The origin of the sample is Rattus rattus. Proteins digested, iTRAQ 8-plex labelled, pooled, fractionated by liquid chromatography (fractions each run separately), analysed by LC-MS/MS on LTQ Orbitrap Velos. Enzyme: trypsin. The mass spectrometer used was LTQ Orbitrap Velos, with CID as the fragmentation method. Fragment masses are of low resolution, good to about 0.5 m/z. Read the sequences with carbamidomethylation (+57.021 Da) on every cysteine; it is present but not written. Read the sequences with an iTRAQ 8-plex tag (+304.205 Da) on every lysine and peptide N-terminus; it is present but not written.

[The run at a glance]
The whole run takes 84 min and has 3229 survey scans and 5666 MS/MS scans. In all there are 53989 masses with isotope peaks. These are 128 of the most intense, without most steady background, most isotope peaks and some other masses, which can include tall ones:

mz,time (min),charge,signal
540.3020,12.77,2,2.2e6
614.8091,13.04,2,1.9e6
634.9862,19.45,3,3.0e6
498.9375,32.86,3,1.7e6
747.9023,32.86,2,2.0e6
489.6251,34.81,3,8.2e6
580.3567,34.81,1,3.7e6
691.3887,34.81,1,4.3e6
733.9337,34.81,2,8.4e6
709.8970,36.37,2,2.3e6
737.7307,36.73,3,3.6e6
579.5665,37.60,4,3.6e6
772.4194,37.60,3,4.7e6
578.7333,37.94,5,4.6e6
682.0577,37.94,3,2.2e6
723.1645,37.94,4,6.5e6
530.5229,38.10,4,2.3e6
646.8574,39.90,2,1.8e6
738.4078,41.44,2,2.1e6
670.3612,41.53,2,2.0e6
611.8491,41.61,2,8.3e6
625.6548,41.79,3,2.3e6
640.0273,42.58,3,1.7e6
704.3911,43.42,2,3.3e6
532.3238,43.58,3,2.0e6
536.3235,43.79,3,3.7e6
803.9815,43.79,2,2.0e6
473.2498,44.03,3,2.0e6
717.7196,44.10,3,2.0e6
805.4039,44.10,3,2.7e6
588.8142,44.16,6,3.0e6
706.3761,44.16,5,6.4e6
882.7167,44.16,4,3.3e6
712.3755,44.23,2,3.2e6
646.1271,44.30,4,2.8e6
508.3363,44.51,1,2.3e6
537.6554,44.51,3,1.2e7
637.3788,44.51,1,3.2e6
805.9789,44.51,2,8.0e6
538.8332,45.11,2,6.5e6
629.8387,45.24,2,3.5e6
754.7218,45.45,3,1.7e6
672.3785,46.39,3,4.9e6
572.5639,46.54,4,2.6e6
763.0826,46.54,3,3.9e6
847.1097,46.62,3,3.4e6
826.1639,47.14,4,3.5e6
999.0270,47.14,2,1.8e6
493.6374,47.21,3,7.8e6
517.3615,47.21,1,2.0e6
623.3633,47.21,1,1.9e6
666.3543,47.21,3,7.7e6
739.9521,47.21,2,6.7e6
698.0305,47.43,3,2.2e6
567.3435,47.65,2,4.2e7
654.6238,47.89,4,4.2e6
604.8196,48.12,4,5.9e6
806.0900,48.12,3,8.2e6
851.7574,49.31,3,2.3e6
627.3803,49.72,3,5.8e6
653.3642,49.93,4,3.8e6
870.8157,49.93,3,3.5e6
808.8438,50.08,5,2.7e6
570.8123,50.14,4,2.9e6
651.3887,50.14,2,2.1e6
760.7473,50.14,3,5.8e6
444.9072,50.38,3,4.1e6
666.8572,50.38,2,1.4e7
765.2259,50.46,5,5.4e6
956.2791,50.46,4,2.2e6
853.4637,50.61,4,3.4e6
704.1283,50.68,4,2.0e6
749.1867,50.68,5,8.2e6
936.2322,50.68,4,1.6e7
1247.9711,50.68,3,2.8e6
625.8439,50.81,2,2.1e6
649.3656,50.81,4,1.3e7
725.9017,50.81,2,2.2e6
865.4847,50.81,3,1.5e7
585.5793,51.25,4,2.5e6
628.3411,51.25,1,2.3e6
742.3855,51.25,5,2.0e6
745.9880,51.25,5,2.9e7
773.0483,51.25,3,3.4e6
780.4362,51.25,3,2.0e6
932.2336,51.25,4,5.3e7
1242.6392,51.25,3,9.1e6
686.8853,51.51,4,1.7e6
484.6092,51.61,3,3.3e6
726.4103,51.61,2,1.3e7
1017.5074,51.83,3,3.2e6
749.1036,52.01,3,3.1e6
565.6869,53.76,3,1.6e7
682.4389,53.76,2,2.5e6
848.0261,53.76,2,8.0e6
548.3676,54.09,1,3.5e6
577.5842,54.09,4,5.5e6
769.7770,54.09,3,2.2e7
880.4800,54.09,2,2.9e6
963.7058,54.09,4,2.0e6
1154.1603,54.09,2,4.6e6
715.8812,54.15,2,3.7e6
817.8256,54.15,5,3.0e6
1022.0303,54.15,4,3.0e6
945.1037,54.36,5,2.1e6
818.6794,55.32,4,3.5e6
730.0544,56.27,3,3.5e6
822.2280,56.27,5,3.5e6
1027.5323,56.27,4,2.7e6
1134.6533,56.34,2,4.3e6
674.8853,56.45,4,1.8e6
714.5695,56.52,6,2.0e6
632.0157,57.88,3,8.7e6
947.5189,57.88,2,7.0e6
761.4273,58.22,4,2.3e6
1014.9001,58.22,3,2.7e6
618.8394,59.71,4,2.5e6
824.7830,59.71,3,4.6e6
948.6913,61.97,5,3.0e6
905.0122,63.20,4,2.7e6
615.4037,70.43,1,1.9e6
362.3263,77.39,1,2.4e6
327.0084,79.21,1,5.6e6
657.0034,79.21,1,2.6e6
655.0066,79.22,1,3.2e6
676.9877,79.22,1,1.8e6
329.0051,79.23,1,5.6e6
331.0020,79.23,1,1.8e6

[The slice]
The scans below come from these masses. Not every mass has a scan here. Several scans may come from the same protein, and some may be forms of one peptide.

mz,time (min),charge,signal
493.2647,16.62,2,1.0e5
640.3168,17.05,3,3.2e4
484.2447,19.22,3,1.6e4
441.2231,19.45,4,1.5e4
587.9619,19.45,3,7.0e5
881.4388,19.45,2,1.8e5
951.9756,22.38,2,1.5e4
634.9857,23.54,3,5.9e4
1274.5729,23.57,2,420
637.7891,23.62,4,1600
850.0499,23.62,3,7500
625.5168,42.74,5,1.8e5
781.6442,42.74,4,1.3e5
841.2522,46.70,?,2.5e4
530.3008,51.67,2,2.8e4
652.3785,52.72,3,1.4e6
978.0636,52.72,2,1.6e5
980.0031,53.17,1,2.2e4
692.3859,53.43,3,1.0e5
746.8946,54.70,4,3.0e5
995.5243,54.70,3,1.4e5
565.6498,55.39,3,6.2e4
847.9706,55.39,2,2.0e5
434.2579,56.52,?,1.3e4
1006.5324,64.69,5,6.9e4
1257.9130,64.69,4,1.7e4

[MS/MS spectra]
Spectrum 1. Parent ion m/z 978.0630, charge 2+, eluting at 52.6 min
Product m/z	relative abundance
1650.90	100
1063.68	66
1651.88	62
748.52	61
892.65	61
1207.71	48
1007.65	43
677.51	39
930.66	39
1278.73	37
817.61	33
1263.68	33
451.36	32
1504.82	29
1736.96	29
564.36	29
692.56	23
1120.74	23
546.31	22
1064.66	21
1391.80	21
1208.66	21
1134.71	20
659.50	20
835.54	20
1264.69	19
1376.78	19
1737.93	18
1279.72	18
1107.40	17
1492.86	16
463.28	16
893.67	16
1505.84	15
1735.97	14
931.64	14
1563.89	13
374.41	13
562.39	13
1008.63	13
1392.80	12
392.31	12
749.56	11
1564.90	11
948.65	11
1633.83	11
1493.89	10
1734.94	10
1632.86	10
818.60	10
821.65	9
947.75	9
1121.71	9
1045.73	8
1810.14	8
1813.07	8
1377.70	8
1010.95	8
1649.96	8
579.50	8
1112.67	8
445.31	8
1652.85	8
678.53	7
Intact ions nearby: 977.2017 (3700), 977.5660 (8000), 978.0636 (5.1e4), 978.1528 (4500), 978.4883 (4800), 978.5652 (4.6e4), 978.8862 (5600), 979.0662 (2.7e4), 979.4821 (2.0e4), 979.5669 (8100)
Best match: SATLASIDAELQK
Match confidence: high, 99%
Protein: Kinesin-1 heavy chain (Kif5b, Q2PQA9, Rattus norvegicus)
Peaks accounted for:
- 392.31: b1
- 445.31: b2-H2O
- 451.36: y1
- 463.28: b2
- 546.31: b3-H2O
- 562.39: y2-NH3
- 564.36: b3
- 579.50: y2
- 659.50: b4-H2O
- 677.51: b4
- 678.53: b4+i
- 692.56: y3
- 748.52: b5
- 749.56: b5+i
- 817.61: b6-H2O
- 818.60: b6-H2O+i
- 821.65: y4
- 835.54: b6
- 892.65: y5
- 893.67: y5+i
- 930.66: b7-H2O
- 931.64: b7-H2O+i
- 948.65: b7
- 1007.65: y6
- 1008.63: y6+i
- 1045.73: b8-H2O
- 1063.68: b8
- 1064.66: b8+i
- 1120.74: y7
- 1121.71: y7+i
- 1134.71: b9
- 1207.71: y8
- 1208.66: y8+i
- 1263.68: b10
- 1264.69: b10+i
- 1278.73: y9
- 1279.72: y9+i
- 1376.78: b11
- 1377.70: b11+i
- 1391.80: y10
- 1392.80: y10+i
- 1492.86: y11
- 1493.89: y11+i
- 1504.82: b12
- 1505.84: b12+i
- 1563.89: y12
- 1564.90: y12+i

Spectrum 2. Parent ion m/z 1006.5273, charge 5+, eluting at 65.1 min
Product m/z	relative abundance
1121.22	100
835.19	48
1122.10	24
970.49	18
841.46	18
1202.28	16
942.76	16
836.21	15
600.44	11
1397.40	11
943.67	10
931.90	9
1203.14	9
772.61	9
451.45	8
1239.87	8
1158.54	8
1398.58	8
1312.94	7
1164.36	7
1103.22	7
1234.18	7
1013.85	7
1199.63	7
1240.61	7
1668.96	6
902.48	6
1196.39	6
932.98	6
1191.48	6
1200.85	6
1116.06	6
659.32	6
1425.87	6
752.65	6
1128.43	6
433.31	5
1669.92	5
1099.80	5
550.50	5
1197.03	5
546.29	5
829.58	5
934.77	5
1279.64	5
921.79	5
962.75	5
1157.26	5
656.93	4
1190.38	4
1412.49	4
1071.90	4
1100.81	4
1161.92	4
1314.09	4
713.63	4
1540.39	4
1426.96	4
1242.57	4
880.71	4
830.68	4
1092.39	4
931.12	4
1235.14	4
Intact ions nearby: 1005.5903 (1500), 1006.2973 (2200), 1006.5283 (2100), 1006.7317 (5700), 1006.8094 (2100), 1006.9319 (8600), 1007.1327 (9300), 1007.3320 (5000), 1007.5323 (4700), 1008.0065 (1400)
Best match: QILLGIQELLNEPNIQDPAQAEAYTIYCQNRVEYEKR
Match confidence: fairly high, 90%
Protein: SUMO-conjugating enzyme UBC9 (Ube2i, P63281, Rattus norvegicus)
Peaks accounted for:
- 433.31: b1
- 546.29: b2
- 600.44: b8(2+)
- 772.61: b4
- 829.58: b5
- 835.19: b12(2+)
- 942.76: b6
- 943.67: b6+i
- 970.49: y21(3+)
- 1121.22: y25(3+)
- 1202.28: y27(3+)
- 1239.87: y28(3+)
- 1312.94: b9
- 1314.09: b9+i
- 1397.40: y20(2+)
- 1425.87: b10
- 1426.96: b10+i

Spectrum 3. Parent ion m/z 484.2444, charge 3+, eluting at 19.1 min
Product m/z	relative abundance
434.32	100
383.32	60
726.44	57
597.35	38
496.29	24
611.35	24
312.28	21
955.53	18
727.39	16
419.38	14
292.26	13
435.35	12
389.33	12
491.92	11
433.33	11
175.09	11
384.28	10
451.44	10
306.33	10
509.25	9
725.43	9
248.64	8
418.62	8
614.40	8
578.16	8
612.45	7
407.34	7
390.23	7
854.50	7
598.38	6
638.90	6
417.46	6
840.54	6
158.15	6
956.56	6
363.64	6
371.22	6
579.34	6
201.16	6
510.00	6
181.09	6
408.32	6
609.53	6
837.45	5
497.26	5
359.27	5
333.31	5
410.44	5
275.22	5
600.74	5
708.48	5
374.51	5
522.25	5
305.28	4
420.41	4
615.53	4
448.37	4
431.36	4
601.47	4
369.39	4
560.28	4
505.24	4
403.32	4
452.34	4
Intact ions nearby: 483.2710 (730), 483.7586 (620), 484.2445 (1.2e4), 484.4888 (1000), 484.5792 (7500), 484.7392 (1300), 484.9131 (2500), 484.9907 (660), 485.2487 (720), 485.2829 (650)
Best match: EYQDDLAHR
Match confidence: high, 99%
Protein: RanBP-type and C3HC4-type zinc finger-containing protein 1 (Rbck1, Q62921, Rattus norvegicus)
Peaks accounted for:
- 158.15: y1-NH3
- 175.09: y1
- 306.33: y5(2+)
- 312.28: y2
- 383.32: y3
- 384.28: y3+i
- 434.32: b1
- 435.35: b1+i
- 496.29: y4
- 497.26: y4+i
- 509.25: y8(2+)
- 597.35: b2
- 598.38: b2+i
- 611.35: y5
- 612.45: y5+i
- 638.90: b8(2+)
- 725.43: b3
- 726.44: y6
- 727.39: y6+i
- 837.45: y7-NH3
- 840.54: b4
- 854.50: y7
- 955.53: b5
- 956.56: b5+i

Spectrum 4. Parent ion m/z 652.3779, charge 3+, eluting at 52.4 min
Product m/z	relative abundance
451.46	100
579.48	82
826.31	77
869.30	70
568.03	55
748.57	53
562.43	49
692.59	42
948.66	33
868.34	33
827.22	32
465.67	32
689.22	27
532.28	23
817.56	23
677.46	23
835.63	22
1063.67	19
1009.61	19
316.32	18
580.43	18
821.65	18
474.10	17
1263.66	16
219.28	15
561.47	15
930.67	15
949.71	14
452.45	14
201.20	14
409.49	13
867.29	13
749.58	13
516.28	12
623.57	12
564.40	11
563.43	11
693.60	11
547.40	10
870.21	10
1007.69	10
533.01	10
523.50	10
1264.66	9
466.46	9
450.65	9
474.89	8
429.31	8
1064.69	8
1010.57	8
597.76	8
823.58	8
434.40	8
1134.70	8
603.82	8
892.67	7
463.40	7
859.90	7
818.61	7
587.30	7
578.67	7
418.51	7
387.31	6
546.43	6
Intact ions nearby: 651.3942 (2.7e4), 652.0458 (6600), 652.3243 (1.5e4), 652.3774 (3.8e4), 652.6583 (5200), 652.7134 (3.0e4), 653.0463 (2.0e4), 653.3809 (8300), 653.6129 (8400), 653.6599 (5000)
Same neutral mass as scan 1, in a different charge state and at about the same time. Recurring here: that scan's b9, b10, y1, y2, y3, y4, y5 and y6.
Best match: SATLASIDAELQK
Match confidence: high, 99%
Protein: Kinesin-1 heavy chain (Kif5b, Q2PQA9, Rattus norvegicus)
Peaks accounted for:
- 409.49: b6-H2O(2+)
- 418.51: b6(2+)
- 434.40: y1-NH3
- 451.46: y1
- 452.45: y1+i
- 463.40: b2
- 523.50: b8-H2O(2+)
- 532.28: b8(2+)
- 546.43: b3-H2O
- 562.43: y2-NH3
- 563.43: y2-NH3+i
- 564.40: b3
- 568.03: b9(2+)
- 579.48: y2
- 580.43: y2+i
- 623.57: b10-H2O(2+)
- 677.46: b4
- 689.22: b11(2+)
- 692.59: y3
- 693.60: y3+i
- 748.57: b5
- 749.58: b5+i
- 817.56: b6-H2O
- 818.61: b6-H2O+i
- 821.65: y4
- 835.63: b6
- 892.67: y5
- 930.67: b7-H2O
- 948.66: b7
- 949.71: b7+i
- 1007.69: y6
- 1063.67: b8
- 1064.69: b8+i
- 1134.70: b9
- 1263.66: b10
- 1264.66: b10+i

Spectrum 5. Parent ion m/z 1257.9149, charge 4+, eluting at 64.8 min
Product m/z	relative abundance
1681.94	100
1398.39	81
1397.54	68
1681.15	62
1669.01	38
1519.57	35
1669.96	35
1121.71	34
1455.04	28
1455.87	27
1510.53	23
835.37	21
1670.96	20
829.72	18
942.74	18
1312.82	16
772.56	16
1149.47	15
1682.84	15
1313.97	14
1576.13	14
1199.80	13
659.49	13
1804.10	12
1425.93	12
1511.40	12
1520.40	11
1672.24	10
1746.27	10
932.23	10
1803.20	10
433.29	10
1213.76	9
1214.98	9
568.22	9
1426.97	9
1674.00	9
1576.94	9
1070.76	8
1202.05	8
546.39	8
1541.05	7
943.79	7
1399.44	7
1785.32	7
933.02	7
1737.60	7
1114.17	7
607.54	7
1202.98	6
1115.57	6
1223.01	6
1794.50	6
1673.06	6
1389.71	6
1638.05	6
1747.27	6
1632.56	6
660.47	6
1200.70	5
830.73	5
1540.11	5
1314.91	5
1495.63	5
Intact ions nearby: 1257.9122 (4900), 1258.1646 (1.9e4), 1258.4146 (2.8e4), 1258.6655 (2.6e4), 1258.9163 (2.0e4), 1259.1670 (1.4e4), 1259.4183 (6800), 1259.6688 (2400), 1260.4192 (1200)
Same neutral mass as scan 2, at another charge and at about the same time. The peaks in common include scan 2's b2, b4, b5, b6, b9, b10, y20(2+) and y27(3+).
Best match: QILLGIQELLNEPNIQDPAQAEAYTIYCQNRVEYEKR
Match confidence: high, 99%
Protein: SUMO-conjugating enzyme UBC9 (Ube2i, P63281, Rattus norvegicus)
Peaks accounted for:
- 433.29: b1
- 546.39: b2
- 607.54: y2
- 659.49: b3
- 660.47: b3+i
- 772.56: b4
- 829.72: b5
- 830.73: b5+i
- 932.23: y20(3+)
- 942.74: b6
- 943.79: b6+i
- 1070.76: b7
- 1199.80: b8
- 1200.70: b8+i
- 1202.05: y27(3+)
- 1213.76: y16(2+)
- 1312.82: b9
- 1313.97: b9+i
- 1397.54: y20(2+)
- 1425.93: b10
- 1426.97: b10+i
- 1455.04: y21(2+)
- 1540.11: b11
- 1632.56: y24(2+)
- 1669.01: b12
- 1669.96: b12+i
- 1681.15: y25(2+)

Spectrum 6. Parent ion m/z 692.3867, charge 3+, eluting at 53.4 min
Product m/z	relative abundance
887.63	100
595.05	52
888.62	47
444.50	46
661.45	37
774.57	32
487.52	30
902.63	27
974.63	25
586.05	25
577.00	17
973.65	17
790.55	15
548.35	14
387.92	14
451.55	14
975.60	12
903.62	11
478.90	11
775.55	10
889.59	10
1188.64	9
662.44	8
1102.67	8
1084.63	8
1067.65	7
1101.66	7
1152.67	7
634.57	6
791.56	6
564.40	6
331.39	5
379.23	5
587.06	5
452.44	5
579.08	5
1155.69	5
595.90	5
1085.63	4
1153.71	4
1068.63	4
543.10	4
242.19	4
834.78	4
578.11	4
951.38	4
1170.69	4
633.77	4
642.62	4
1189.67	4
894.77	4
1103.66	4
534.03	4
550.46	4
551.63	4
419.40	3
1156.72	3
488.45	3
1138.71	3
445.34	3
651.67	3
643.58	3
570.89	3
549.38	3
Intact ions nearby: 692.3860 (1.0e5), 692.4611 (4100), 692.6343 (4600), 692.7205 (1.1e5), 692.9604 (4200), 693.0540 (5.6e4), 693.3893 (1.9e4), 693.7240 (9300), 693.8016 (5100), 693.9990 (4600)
Best match: NELLQAQSPPELYLR
Match confidence: high, 99%
Protein: BAG family molecular chaperone regulator 5 (Bag5, Q5QJC9, Rattus norvegicus)
Peaks accounted for:
- 387.92: b4(2+)
- 419.40: b1
- 444.50: y7(2+)
- 478.90: y8-H2O(2+)
- 487.52: b6(2+) or y8(2+)
- 548.35: b2
- 549.38: b2+i
- 564.40: y4
- 586.05: b8-H2O(2+)
- 595.05: b8(2+)
- 651.67: y11(2+)
- 661.45: b3
- 662.44: b3+i
- 774.57: b4
- 775.55: b4+i
- 790.55: y6
- 791.56: y6+i
- 887.63: y7
- 888.62: y7+i
- 902.63: b5
- 903.62: b5+i
- 973.65: b6
- 974.63: y8
- 975.60: y8+i
- 1101.66: b7
- 1102.67: y9
- 1103.66: y9+i
- 1155.69: y10-H2O
- 1170.69: b8-H2O
- 1188.64: b8
- 1189.67: b8+i

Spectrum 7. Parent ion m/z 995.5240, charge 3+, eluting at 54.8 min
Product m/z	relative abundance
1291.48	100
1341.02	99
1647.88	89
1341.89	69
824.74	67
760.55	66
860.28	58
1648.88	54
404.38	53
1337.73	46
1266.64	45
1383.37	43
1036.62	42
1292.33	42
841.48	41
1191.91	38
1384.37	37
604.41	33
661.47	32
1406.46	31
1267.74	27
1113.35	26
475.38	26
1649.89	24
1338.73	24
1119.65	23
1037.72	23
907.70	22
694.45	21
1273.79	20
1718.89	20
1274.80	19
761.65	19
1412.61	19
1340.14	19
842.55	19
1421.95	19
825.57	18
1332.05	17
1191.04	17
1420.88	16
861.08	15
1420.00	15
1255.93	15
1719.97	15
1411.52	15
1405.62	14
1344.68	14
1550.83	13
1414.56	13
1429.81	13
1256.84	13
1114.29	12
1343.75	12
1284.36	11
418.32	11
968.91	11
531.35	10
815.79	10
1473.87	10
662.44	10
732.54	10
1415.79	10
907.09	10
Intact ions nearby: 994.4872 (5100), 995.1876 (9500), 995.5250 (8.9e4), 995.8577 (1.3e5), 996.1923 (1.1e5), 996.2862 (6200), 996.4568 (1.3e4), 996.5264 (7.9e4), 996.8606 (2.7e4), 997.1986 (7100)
Best match: VAEGVFETEAPGGYKFYLQDR
Match confidence: high, 99%
Protein: Glyoxalase domain-containing protein 4 (Glod4, Q5I0D1, Rattus norvegicus)
Peaks accounted for:
- 404.38: b1
- 418.32: y3
- 475.38: b2
- 531.35: y4
- 604.41: b3
- 661.47: b4
- 662.44: b4+i
- 694.45: y5
- 732.54: a5
- 760.55: b5
- 761.65: b5+i
- 824.74: y11(2+)
- 841.48: y6
- 842.55: y6+i
- 860.28: y12(2+)
- 907.70: b6
- 1036.62: b7
- 1037.72: b7+i
- 1113.35: y16(2+)
- 1119.65: b8-H2O
- 1191.04: y18(2+)
- 1255.93: y19(2+)
- 1266.64: b9
- 1267.74: b9+i
- 1273.79: y7
- 1274.80: y7+i
- 1284.36: b18(2+)
- 1291.48: y20(2+)
- 1337.73: b10
- 1338.73: b10+i
- 1405.62: b20(2+)
- 1550.83: y10
- 1647.88: y11
- 1648.88: y11+i
- 1718.89: y12
- 1719.97: y12+i

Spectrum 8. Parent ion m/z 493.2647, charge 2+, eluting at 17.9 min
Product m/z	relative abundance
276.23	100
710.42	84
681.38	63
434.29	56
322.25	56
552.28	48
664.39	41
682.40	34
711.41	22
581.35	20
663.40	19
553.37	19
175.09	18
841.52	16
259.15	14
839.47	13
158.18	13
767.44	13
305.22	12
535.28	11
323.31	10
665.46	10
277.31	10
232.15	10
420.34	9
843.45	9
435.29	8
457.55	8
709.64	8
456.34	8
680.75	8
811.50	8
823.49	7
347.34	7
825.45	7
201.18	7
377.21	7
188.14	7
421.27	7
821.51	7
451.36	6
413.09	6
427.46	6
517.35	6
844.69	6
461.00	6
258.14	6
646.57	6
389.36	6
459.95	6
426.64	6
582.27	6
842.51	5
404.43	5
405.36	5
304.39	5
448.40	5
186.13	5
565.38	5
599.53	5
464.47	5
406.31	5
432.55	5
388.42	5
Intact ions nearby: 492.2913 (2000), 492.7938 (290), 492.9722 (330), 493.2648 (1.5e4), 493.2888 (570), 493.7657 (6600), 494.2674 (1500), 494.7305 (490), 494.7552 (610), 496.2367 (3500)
Best match: not identified

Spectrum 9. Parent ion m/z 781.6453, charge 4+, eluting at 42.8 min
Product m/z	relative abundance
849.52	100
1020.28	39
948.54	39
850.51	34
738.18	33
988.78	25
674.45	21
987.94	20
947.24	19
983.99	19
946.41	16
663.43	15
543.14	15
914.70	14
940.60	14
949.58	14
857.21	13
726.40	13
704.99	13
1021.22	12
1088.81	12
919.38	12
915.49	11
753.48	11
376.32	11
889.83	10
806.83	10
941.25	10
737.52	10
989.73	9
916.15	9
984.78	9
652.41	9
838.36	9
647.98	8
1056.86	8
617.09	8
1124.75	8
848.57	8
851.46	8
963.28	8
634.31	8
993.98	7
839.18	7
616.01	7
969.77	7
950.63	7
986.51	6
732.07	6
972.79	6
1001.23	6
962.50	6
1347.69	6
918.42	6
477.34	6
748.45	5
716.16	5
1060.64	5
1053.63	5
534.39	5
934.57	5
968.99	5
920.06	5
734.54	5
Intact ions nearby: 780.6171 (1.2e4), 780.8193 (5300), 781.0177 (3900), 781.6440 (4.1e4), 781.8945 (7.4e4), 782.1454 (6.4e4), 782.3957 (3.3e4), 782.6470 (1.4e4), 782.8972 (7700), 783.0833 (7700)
Best match: ATGEADVHFDTHEDAVAAM[Oxidation]LKDR
Match confidence: high, 99%
Protein: G-rich sequence factor 1 (Grsf1, A0A8I6G4I5, Rattus norvegicus)
Peaks accounted for:
- 376.32: b1
- 477.34: b2
- 534.39: b3
- 617.09: b9(2+)
- 647.98: y9(2+)
- 663.43: b4
- 726.40: y16(3+)
- 734.54: b5
- 838.36: y12(2+)
- 849.52: b6
- 850.51: b6+i
- 946.41: y14(2+)
- 948.54: b7
- 949.58: b7+i
- 983.99: b22(3+)
- 1020.28: y15(2+)
- 1053.63: y6
- 1088.81: y16(2+)
- 1124.75: y7
- 1347.69: b10

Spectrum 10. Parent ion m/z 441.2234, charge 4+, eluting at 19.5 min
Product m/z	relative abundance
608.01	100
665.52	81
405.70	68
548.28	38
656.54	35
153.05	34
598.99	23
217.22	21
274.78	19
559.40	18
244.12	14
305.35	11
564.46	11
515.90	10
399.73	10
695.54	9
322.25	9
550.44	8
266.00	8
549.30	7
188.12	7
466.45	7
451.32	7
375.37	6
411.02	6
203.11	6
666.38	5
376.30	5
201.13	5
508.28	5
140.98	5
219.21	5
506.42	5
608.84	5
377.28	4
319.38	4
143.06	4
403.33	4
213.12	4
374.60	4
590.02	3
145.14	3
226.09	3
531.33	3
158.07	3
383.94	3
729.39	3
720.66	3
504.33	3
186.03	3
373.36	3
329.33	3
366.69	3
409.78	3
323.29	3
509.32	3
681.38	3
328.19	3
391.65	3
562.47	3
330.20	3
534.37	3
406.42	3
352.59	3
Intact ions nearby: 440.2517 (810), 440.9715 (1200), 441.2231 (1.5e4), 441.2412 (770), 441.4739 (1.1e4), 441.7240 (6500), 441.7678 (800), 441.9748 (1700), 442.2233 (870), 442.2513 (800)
Best match: QDPSVLHTEEM[Oxidation]R
Match confidence: high, 99%
Protein: Hsc70-interacting protein (St13, P50503, Rattus norvegicus)
Peaks accounted for:
- 217.22: b1(2+) or y3-H2O(2+)
- 274.78: b2(2+)
- 305.35: y2-NH3 or y7-H2O(3+)
- 322.25: y2
- 405.70: y10(3+)
- 451.32: y3
- 515.90: y8(2+)
- 548.28: b2
- 549.30: b2+i
- 550.44: y9-H2O(2+)
- 559.40: y9(2+)
- 598.99: y10-H2O(2+)
- 608.01: y10(2+)
- 656.54: b9(2+)
- 665.52: y11(2+)
- 681.38: y5

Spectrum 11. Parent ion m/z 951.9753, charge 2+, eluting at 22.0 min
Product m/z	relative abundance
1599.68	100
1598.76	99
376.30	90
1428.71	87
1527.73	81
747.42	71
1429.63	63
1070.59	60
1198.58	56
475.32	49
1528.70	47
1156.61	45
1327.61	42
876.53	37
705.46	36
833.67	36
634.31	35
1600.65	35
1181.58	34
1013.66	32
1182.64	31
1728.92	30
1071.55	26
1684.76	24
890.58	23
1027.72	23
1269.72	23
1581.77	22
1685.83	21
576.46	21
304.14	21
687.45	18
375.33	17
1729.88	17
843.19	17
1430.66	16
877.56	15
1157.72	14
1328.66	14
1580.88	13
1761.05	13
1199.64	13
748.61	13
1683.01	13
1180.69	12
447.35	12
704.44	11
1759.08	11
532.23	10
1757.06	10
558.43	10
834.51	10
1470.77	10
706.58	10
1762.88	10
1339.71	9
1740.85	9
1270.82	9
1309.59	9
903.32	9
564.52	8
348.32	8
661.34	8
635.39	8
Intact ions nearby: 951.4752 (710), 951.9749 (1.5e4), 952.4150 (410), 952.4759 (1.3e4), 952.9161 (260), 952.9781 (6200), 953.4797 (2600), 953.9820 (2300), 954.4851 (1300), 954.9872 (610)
Best match: AVTEQGHELSNEER
Match confidence: high, 99%
Protein: 14-3-3 protein beta/alpha (Ywhab, P35213, Rattus norvegicus)
Peaks accounted for:
- 304.14: y2
- 348.32: a1
- 376.30: b1
- 447.35: a2
- 475.32: b2
- 558.43: b3-H2O
- 576.46: b3
- 634.31: y5
- 635.39: y5+i
- 687.45: b4-H2O
- 705.46: b4
- 706.58: b4+i
- 747.42: y6
- 748.61: y6+i
- 833.67: b5
- 834.51: b5+i
- 876.53: y7
- 877.56: y7+i
- 890.58: b6
- 1013.66: y8
- 1027.72: b7
- 1070.59: y9
- 1071.55: y9+i
- 1156.61: b8
- 1157.72: b8+i
- 1181.58: y10-NH3
- 1182.64: y10-NH3+i
- 1198.58: y10
- 1199.64: y10+i
- 1269.72: b9
- 1270.82: b9+i
- 1309.59: y11-H2O
- 1327.61: y11
- 1328.66: y11+i
- 1339.71: b10-NH3
- 1428.71: y12
- 1429.63: y12+i
- 1470.77: b11
- 1527.73: y13
- 1528.70: y13+i
- 1581.77: b12-H2O
- 1728.92: b13
- 1729.88: b13+i

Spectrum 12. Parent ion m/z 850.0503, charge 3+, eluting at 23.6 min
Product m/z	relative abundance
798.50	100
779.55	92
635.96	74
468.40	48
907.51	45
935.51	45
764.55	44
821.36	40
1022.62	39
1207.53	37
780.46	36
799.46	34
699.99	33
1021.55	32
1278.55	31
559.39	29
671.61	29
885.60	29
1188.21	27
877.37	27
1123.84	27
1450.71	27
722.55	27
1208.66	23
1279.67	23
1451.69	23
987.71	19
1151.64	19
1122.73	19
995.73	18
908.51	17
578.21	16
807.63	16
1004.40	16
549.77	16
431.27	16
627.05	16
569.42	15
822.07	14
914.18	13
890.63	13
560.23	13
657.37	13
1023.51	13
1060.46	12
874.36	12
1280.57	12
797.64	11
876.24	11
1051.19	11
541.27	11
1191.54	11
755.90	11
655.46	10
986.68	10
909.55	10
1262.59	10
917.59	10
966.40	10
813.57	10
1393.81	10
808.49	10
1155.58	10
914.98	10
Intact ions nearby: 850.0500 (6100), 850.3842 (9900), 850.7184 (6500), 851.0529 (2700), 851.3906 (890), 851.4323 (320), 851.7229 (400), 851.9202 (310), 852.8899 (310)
Best match: TNYDHYGDAGENQGYQQQR
Match confidence: high, 99%
Protein: DnaJ homolog subfamily C member 16 (Dnajc16, Q5FVM7, Rattus norvegicus)
Peaks accounted for:
- 431.27: y3
- 468.40: b5(2+)
- 549.77: b6(2+)
- 559.39: y4
- 560.23: y4+i
- 635.96: b8(2+)
- 655.46: a3
- 671.61: b9(2+)
- 699.99: b10(2+)
- 722.55: y5
- 764.55: b11(2+)
- 779.55: y6
- 780.46: y6+i
- 798.50: b4
- 799.46: b4+i
- 807.63: y14(2+)
- 821.36: b12(2+)
- 876.24: y15(2+)
- 885.60: b13(2+)
- 907.51: y7
- 908.51: y7+i
- 914.18: b14(2+)
- 917.59: b5-H2O
- 935.51: b5
- 986.68: b15-H2O(2+)
- 995.73: b15(2+)
- 1021.55: y8
- 1123.84: b17(2+)
- 1155.58: b7
- 1207.53: y10
- 1208.66: y10+i
- 1278.55: y11
- 1279.67: y11+i
- 1393.81: y12
- 1450.71: y13
- 1451.69: y13+i

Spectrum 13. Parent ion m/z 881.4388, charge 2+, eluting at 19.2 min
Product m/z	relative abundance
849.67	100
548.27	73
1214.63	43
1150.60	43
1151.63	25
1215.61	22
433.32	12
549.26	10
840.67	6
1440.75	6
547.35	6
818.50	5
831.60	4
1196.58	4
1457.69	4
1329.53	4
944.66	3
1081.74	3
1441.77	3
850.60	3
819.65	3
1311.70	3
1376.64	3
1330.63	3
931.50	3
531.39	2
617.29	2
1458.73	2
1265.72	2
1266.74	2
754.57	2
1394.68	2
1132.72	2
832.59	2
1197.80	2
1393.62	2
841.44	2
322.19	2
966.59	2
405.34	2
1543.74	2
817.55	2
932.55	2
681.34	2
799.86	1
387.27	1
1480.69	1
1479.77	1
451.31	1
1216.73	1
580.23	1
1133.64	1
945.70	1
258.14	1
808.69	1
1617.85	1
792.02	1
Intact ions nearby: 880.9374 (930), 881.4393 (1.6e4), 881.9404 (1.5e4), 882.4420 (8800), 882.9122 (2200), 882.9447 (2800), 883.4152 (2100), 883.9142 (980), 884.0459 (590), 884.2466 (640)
The same neutral mass as scan 10, in a different charge state and at about the same time. The peaks in common include that scan's b2, y2 and y5.
Best match: QDPSVLHTEEM[Oxidation]R
Match confidence: high, 99%
Protein: Hsc70-interacting protein (St13, P50503, Rattus norvegicus)
Peaks accounted for:
- 322.19: y2
- 433.32: b1
- 531.39: b2-NH3
- 548.27: b2
- 549.26: b2+i
- 617.29: a3
- 681.34: y5
- 818.50: y6
- 819.65: y6+i
- 831.60: b5
- 832.59: b5+i
- 931.50: y7
- 932.55: y7+i
- 944.66: b6
- 945.70: b6+i
- 1081.74: b7
- 1196.58: y10-H2O
- 1214.63: y10
- 1215.61: y10+i
- 1329.53: y11
- 1330.63: y11+i
- 1440.75: b10
- 1441.77: b10+i

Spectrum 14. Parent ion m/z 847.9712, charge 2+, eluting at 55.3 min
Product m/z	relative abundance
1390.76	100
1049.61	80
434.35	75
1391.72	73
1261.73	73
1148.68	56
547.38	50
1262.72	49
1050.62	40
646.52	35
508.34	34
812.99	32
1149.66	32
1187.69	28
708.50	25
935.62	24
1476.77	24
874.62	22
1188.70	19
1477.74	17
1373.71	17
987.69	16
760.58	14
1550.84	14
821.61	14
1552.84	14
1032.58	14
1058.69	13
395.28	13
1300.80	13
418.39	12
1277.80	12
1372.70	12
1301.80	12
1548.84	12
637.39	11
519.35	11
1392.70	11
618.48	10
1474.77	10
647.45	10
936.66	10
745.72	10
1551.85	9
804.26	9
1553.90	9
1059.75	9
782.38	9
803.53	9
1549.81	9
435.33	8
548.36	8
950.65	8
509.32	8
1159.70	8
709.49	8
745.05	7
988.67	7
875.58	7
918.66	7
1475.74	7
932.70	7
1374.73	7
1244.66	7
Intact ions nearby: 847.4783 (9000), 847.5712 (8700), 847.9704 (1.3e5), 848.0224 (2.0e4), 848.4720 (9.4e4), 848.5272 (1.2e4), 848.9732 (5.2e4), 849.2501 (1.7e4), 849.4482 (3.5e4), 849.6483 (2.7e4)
Best match: ELVNNLAEIYGR
Match confidence: high, 99%
Protein: EH domain-containing protein 3 (Ehd3, Q8R491, Rattus norvegicus)
Peaks accounted for:
- 395.28: y3
- 434.35: b1
- 435.33: b1+i
- 508.34: y4
- 509.32: y4+i
- 519.35: a2
- 547.38: b2
- 548.36: b2+i
- 618.48: a3
- 637.39: y5
- 646.52: b3
- 647.45: b3+i
- 708.50: y6
- 709.49: y6+i
- 760.58: b4
- 803.53: y7-H2O
- 821.61: y7
- 874.62: b5
- 875.58: b5+i
- 918.66: y8-NH3
- 935.62: y8
- 936.66: y8+i
- 987.69: b6
- 988.67: b6+i
- 1032.58: y9-NH3
- 1049.61: y9
- 1050.62: y9+i
- 1058.69: b7
- 1059.75: b7+i
- 1148.68: y10
- 1149.66: y10+i
- 1159.70: a8
- 1187.69: b8
- 1188.70: b8+i
- 1244.66: y11-NH3
- 1261.73: y11
- 1262.72: y11+i
- 1300.80: b9
- 1301.80: b9+i

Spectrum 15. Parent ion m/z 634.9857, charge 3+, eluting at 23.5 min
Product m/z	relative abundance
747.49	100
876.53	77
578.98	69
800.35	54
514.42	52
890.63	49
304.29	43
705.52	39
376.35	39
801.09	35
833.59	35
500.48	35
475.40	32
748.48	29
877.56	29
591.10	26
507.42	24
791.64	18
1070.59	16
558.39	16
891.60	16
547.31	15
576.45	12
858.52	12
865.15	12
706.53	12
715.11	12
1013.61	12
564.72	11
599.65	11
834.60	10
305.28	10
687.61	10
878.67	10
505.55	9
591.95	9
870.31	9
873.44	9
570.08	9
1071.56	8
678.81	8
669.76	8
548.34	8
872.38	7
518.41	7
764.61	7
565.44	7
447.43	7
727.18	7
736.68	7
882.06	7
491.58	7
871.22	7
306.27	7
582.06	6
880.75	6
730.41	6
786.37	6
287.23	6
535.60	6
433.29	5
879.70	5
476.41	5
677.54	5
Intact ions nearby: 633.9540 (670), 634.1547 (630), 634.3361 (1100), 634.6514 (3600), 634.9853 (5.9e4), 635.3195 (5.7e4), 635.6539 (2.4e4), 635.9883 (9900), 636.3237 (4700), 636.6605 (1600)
The same neutral mass as scan 11, in a different charge state, but 2 min later. The peaks in common include that scan's b4, b5, b6, y2, y6, y7, y8 and y9.
Best match: AVTEQGHELSNEER
Match confidence: high, 99%
Protein: 14-3-3 protein beta/alpha (Ywhab, P35213, Rattus norvegicus)
Peaks accounted for:
- 287.23: y2-NH3
- 304.29: y2
- 376.35: b1
- 433.29: y3
- 447.43: a2
- 475.40: b2
- 476.41: b2+i
- 505.55: b7-H2O(2+)
- 507.42: y8(2+)
- 514.42: b7(2+)
- 547.31: y4
- 558.39: b3-H2O
- 570.08: b8-H2O(2+)
- 576.45: b3
- 578.98: b8(2+)
- 591.10: y10-H2O(2+)
- 677.54: a4
- 705.52: b4
- 706.53: b4+i
- 715.11: y12(2+)
- 730.41: y6-NH3
- 747.49: y6
- 748.48: y6+i
- 764.61: y13(2+)
- 791.64: b12-H2O(2+)
- 800.35: b12(2+)
- 833.59: b5
- 834.60: b5+i
- 858.52: y7-H2O
- 865.15: b13(2+)
- 876.53: y7
- 877.56: y7+i
- 890.63: b6
- 891.60: b6+i
- 1013.61: y8
- 1070.59: y9
- 1071.56: y9+i

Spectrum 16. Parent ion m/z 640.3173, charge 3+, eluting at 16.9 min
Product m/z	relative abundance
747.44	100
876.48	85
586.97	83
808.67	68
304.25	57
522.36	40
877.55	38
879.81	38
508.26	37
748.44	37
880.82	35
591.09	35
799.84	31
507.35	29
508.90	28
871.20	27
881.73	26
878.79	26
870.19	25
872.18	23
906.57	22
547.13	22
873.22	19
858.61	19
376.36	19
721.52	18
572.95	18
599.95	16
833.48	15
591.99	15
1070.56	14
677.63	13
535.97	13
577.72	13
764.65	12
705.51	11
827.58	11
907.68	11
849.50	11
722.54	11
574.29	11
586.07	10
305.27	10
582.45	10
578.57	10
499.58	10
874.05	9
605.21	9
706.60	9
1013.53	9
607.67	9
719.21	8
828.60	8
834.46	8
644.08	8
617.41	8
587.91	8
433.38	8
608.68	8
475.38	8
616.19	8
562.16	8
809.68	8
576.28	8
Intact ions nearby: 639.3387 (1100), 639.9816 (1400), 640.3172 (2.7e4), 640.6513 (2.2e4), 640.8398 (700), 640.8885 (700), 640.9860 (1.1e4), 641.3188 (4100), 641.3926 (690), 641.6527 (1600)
Best match: no peptide assigned

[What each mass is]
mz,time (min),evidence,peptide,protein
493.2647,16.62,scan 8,unassigned,-
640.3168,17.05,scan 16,unassigned,-
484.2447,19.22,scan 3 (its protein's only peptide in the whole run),EYQDDLAHR,Rbck1 (rests on one peptide)
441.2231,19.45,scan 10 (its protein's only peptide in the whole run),QDPSVLHTEEM[Oxidation]R,St13 (rests on one peptide)
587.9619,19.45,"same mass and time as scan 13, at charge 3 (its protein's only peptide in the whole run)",QDPSVLHTEEM[Oxidation]R,St13 (rests on one peptide)
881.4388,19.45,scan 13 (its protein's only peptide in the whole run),QDPSVLHTEEM[Oxidation]R,St13 (rests on one peptide)
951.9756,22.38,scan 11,AVTEQGHELSNEER,Ywhab
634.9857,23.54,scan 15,AVTEQGHELSNEER,Ywhab
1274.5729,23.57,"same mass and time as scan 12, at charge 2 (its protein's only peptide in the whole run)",TNYDHYGDAGENQGYQQQR,Dnajc16 (rests on one peptide)
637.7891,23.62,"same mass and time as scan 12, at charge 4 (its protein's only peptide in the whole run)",TNYDHYGDAGENQGYQQQR,Dnajc16 (rests on one peptide)
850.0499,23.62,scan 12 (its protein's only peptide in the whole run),TNYDHYGDAGENQGYQQQR,Dnajc16 (rests on one peptide)
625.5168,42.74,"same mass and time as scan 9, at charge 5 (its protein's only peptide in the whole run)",ATGEADVHFDTHEDAVAAM[Oxidation]LKDR,Grsf1 (rests on one peptide)
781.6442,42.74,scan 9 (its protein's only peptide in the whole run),ATGEADVHFDTHEDAVAAM[Oxidation]LKDR,Grsf1 (rests on one peptide)
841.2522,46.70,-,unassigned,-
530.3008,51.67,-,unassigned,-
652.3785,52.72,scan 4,SATLASIDAELQK,Kif5b
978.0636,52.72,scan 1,SATLASIDAELQK,Kif5b
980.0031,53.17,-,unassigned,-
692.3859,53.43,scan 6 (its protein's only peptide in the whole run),NELLQAQSPPELYLR,Bag5 (rests on one peptide)
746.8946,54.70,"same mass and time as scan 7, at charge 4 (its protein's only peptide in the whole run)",VAEGVFETEAPGGYKFYLQDR,Glod4 (rests on one peptide)
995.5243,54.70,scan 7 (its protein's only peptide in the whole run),VAEGVFETEAPGGYKFYLQDR,Glod4 (rests on one peptide)
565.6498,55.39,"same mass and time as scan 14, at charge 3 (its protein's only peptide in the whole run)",ELVNNLAEIYGR,Ehd3 (rests on one peptide)
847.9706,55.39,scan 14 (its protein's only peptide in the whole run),ELVNNLAEIYGR,Ehd3 (rests on one peptide)
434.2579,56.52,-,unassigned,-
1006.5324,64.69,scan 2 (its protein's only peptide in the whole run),QILLGIQELLNEPNIQDPAQAEAYTIYCQNRVEYEKR,Ube2i (rests on one peptide)
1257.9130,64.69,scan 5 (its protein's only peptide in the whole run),QILLGIQELLNEPNIQDPAQAEAYTIYCQNRVEYEKR,Ube2i (rests on one peptide)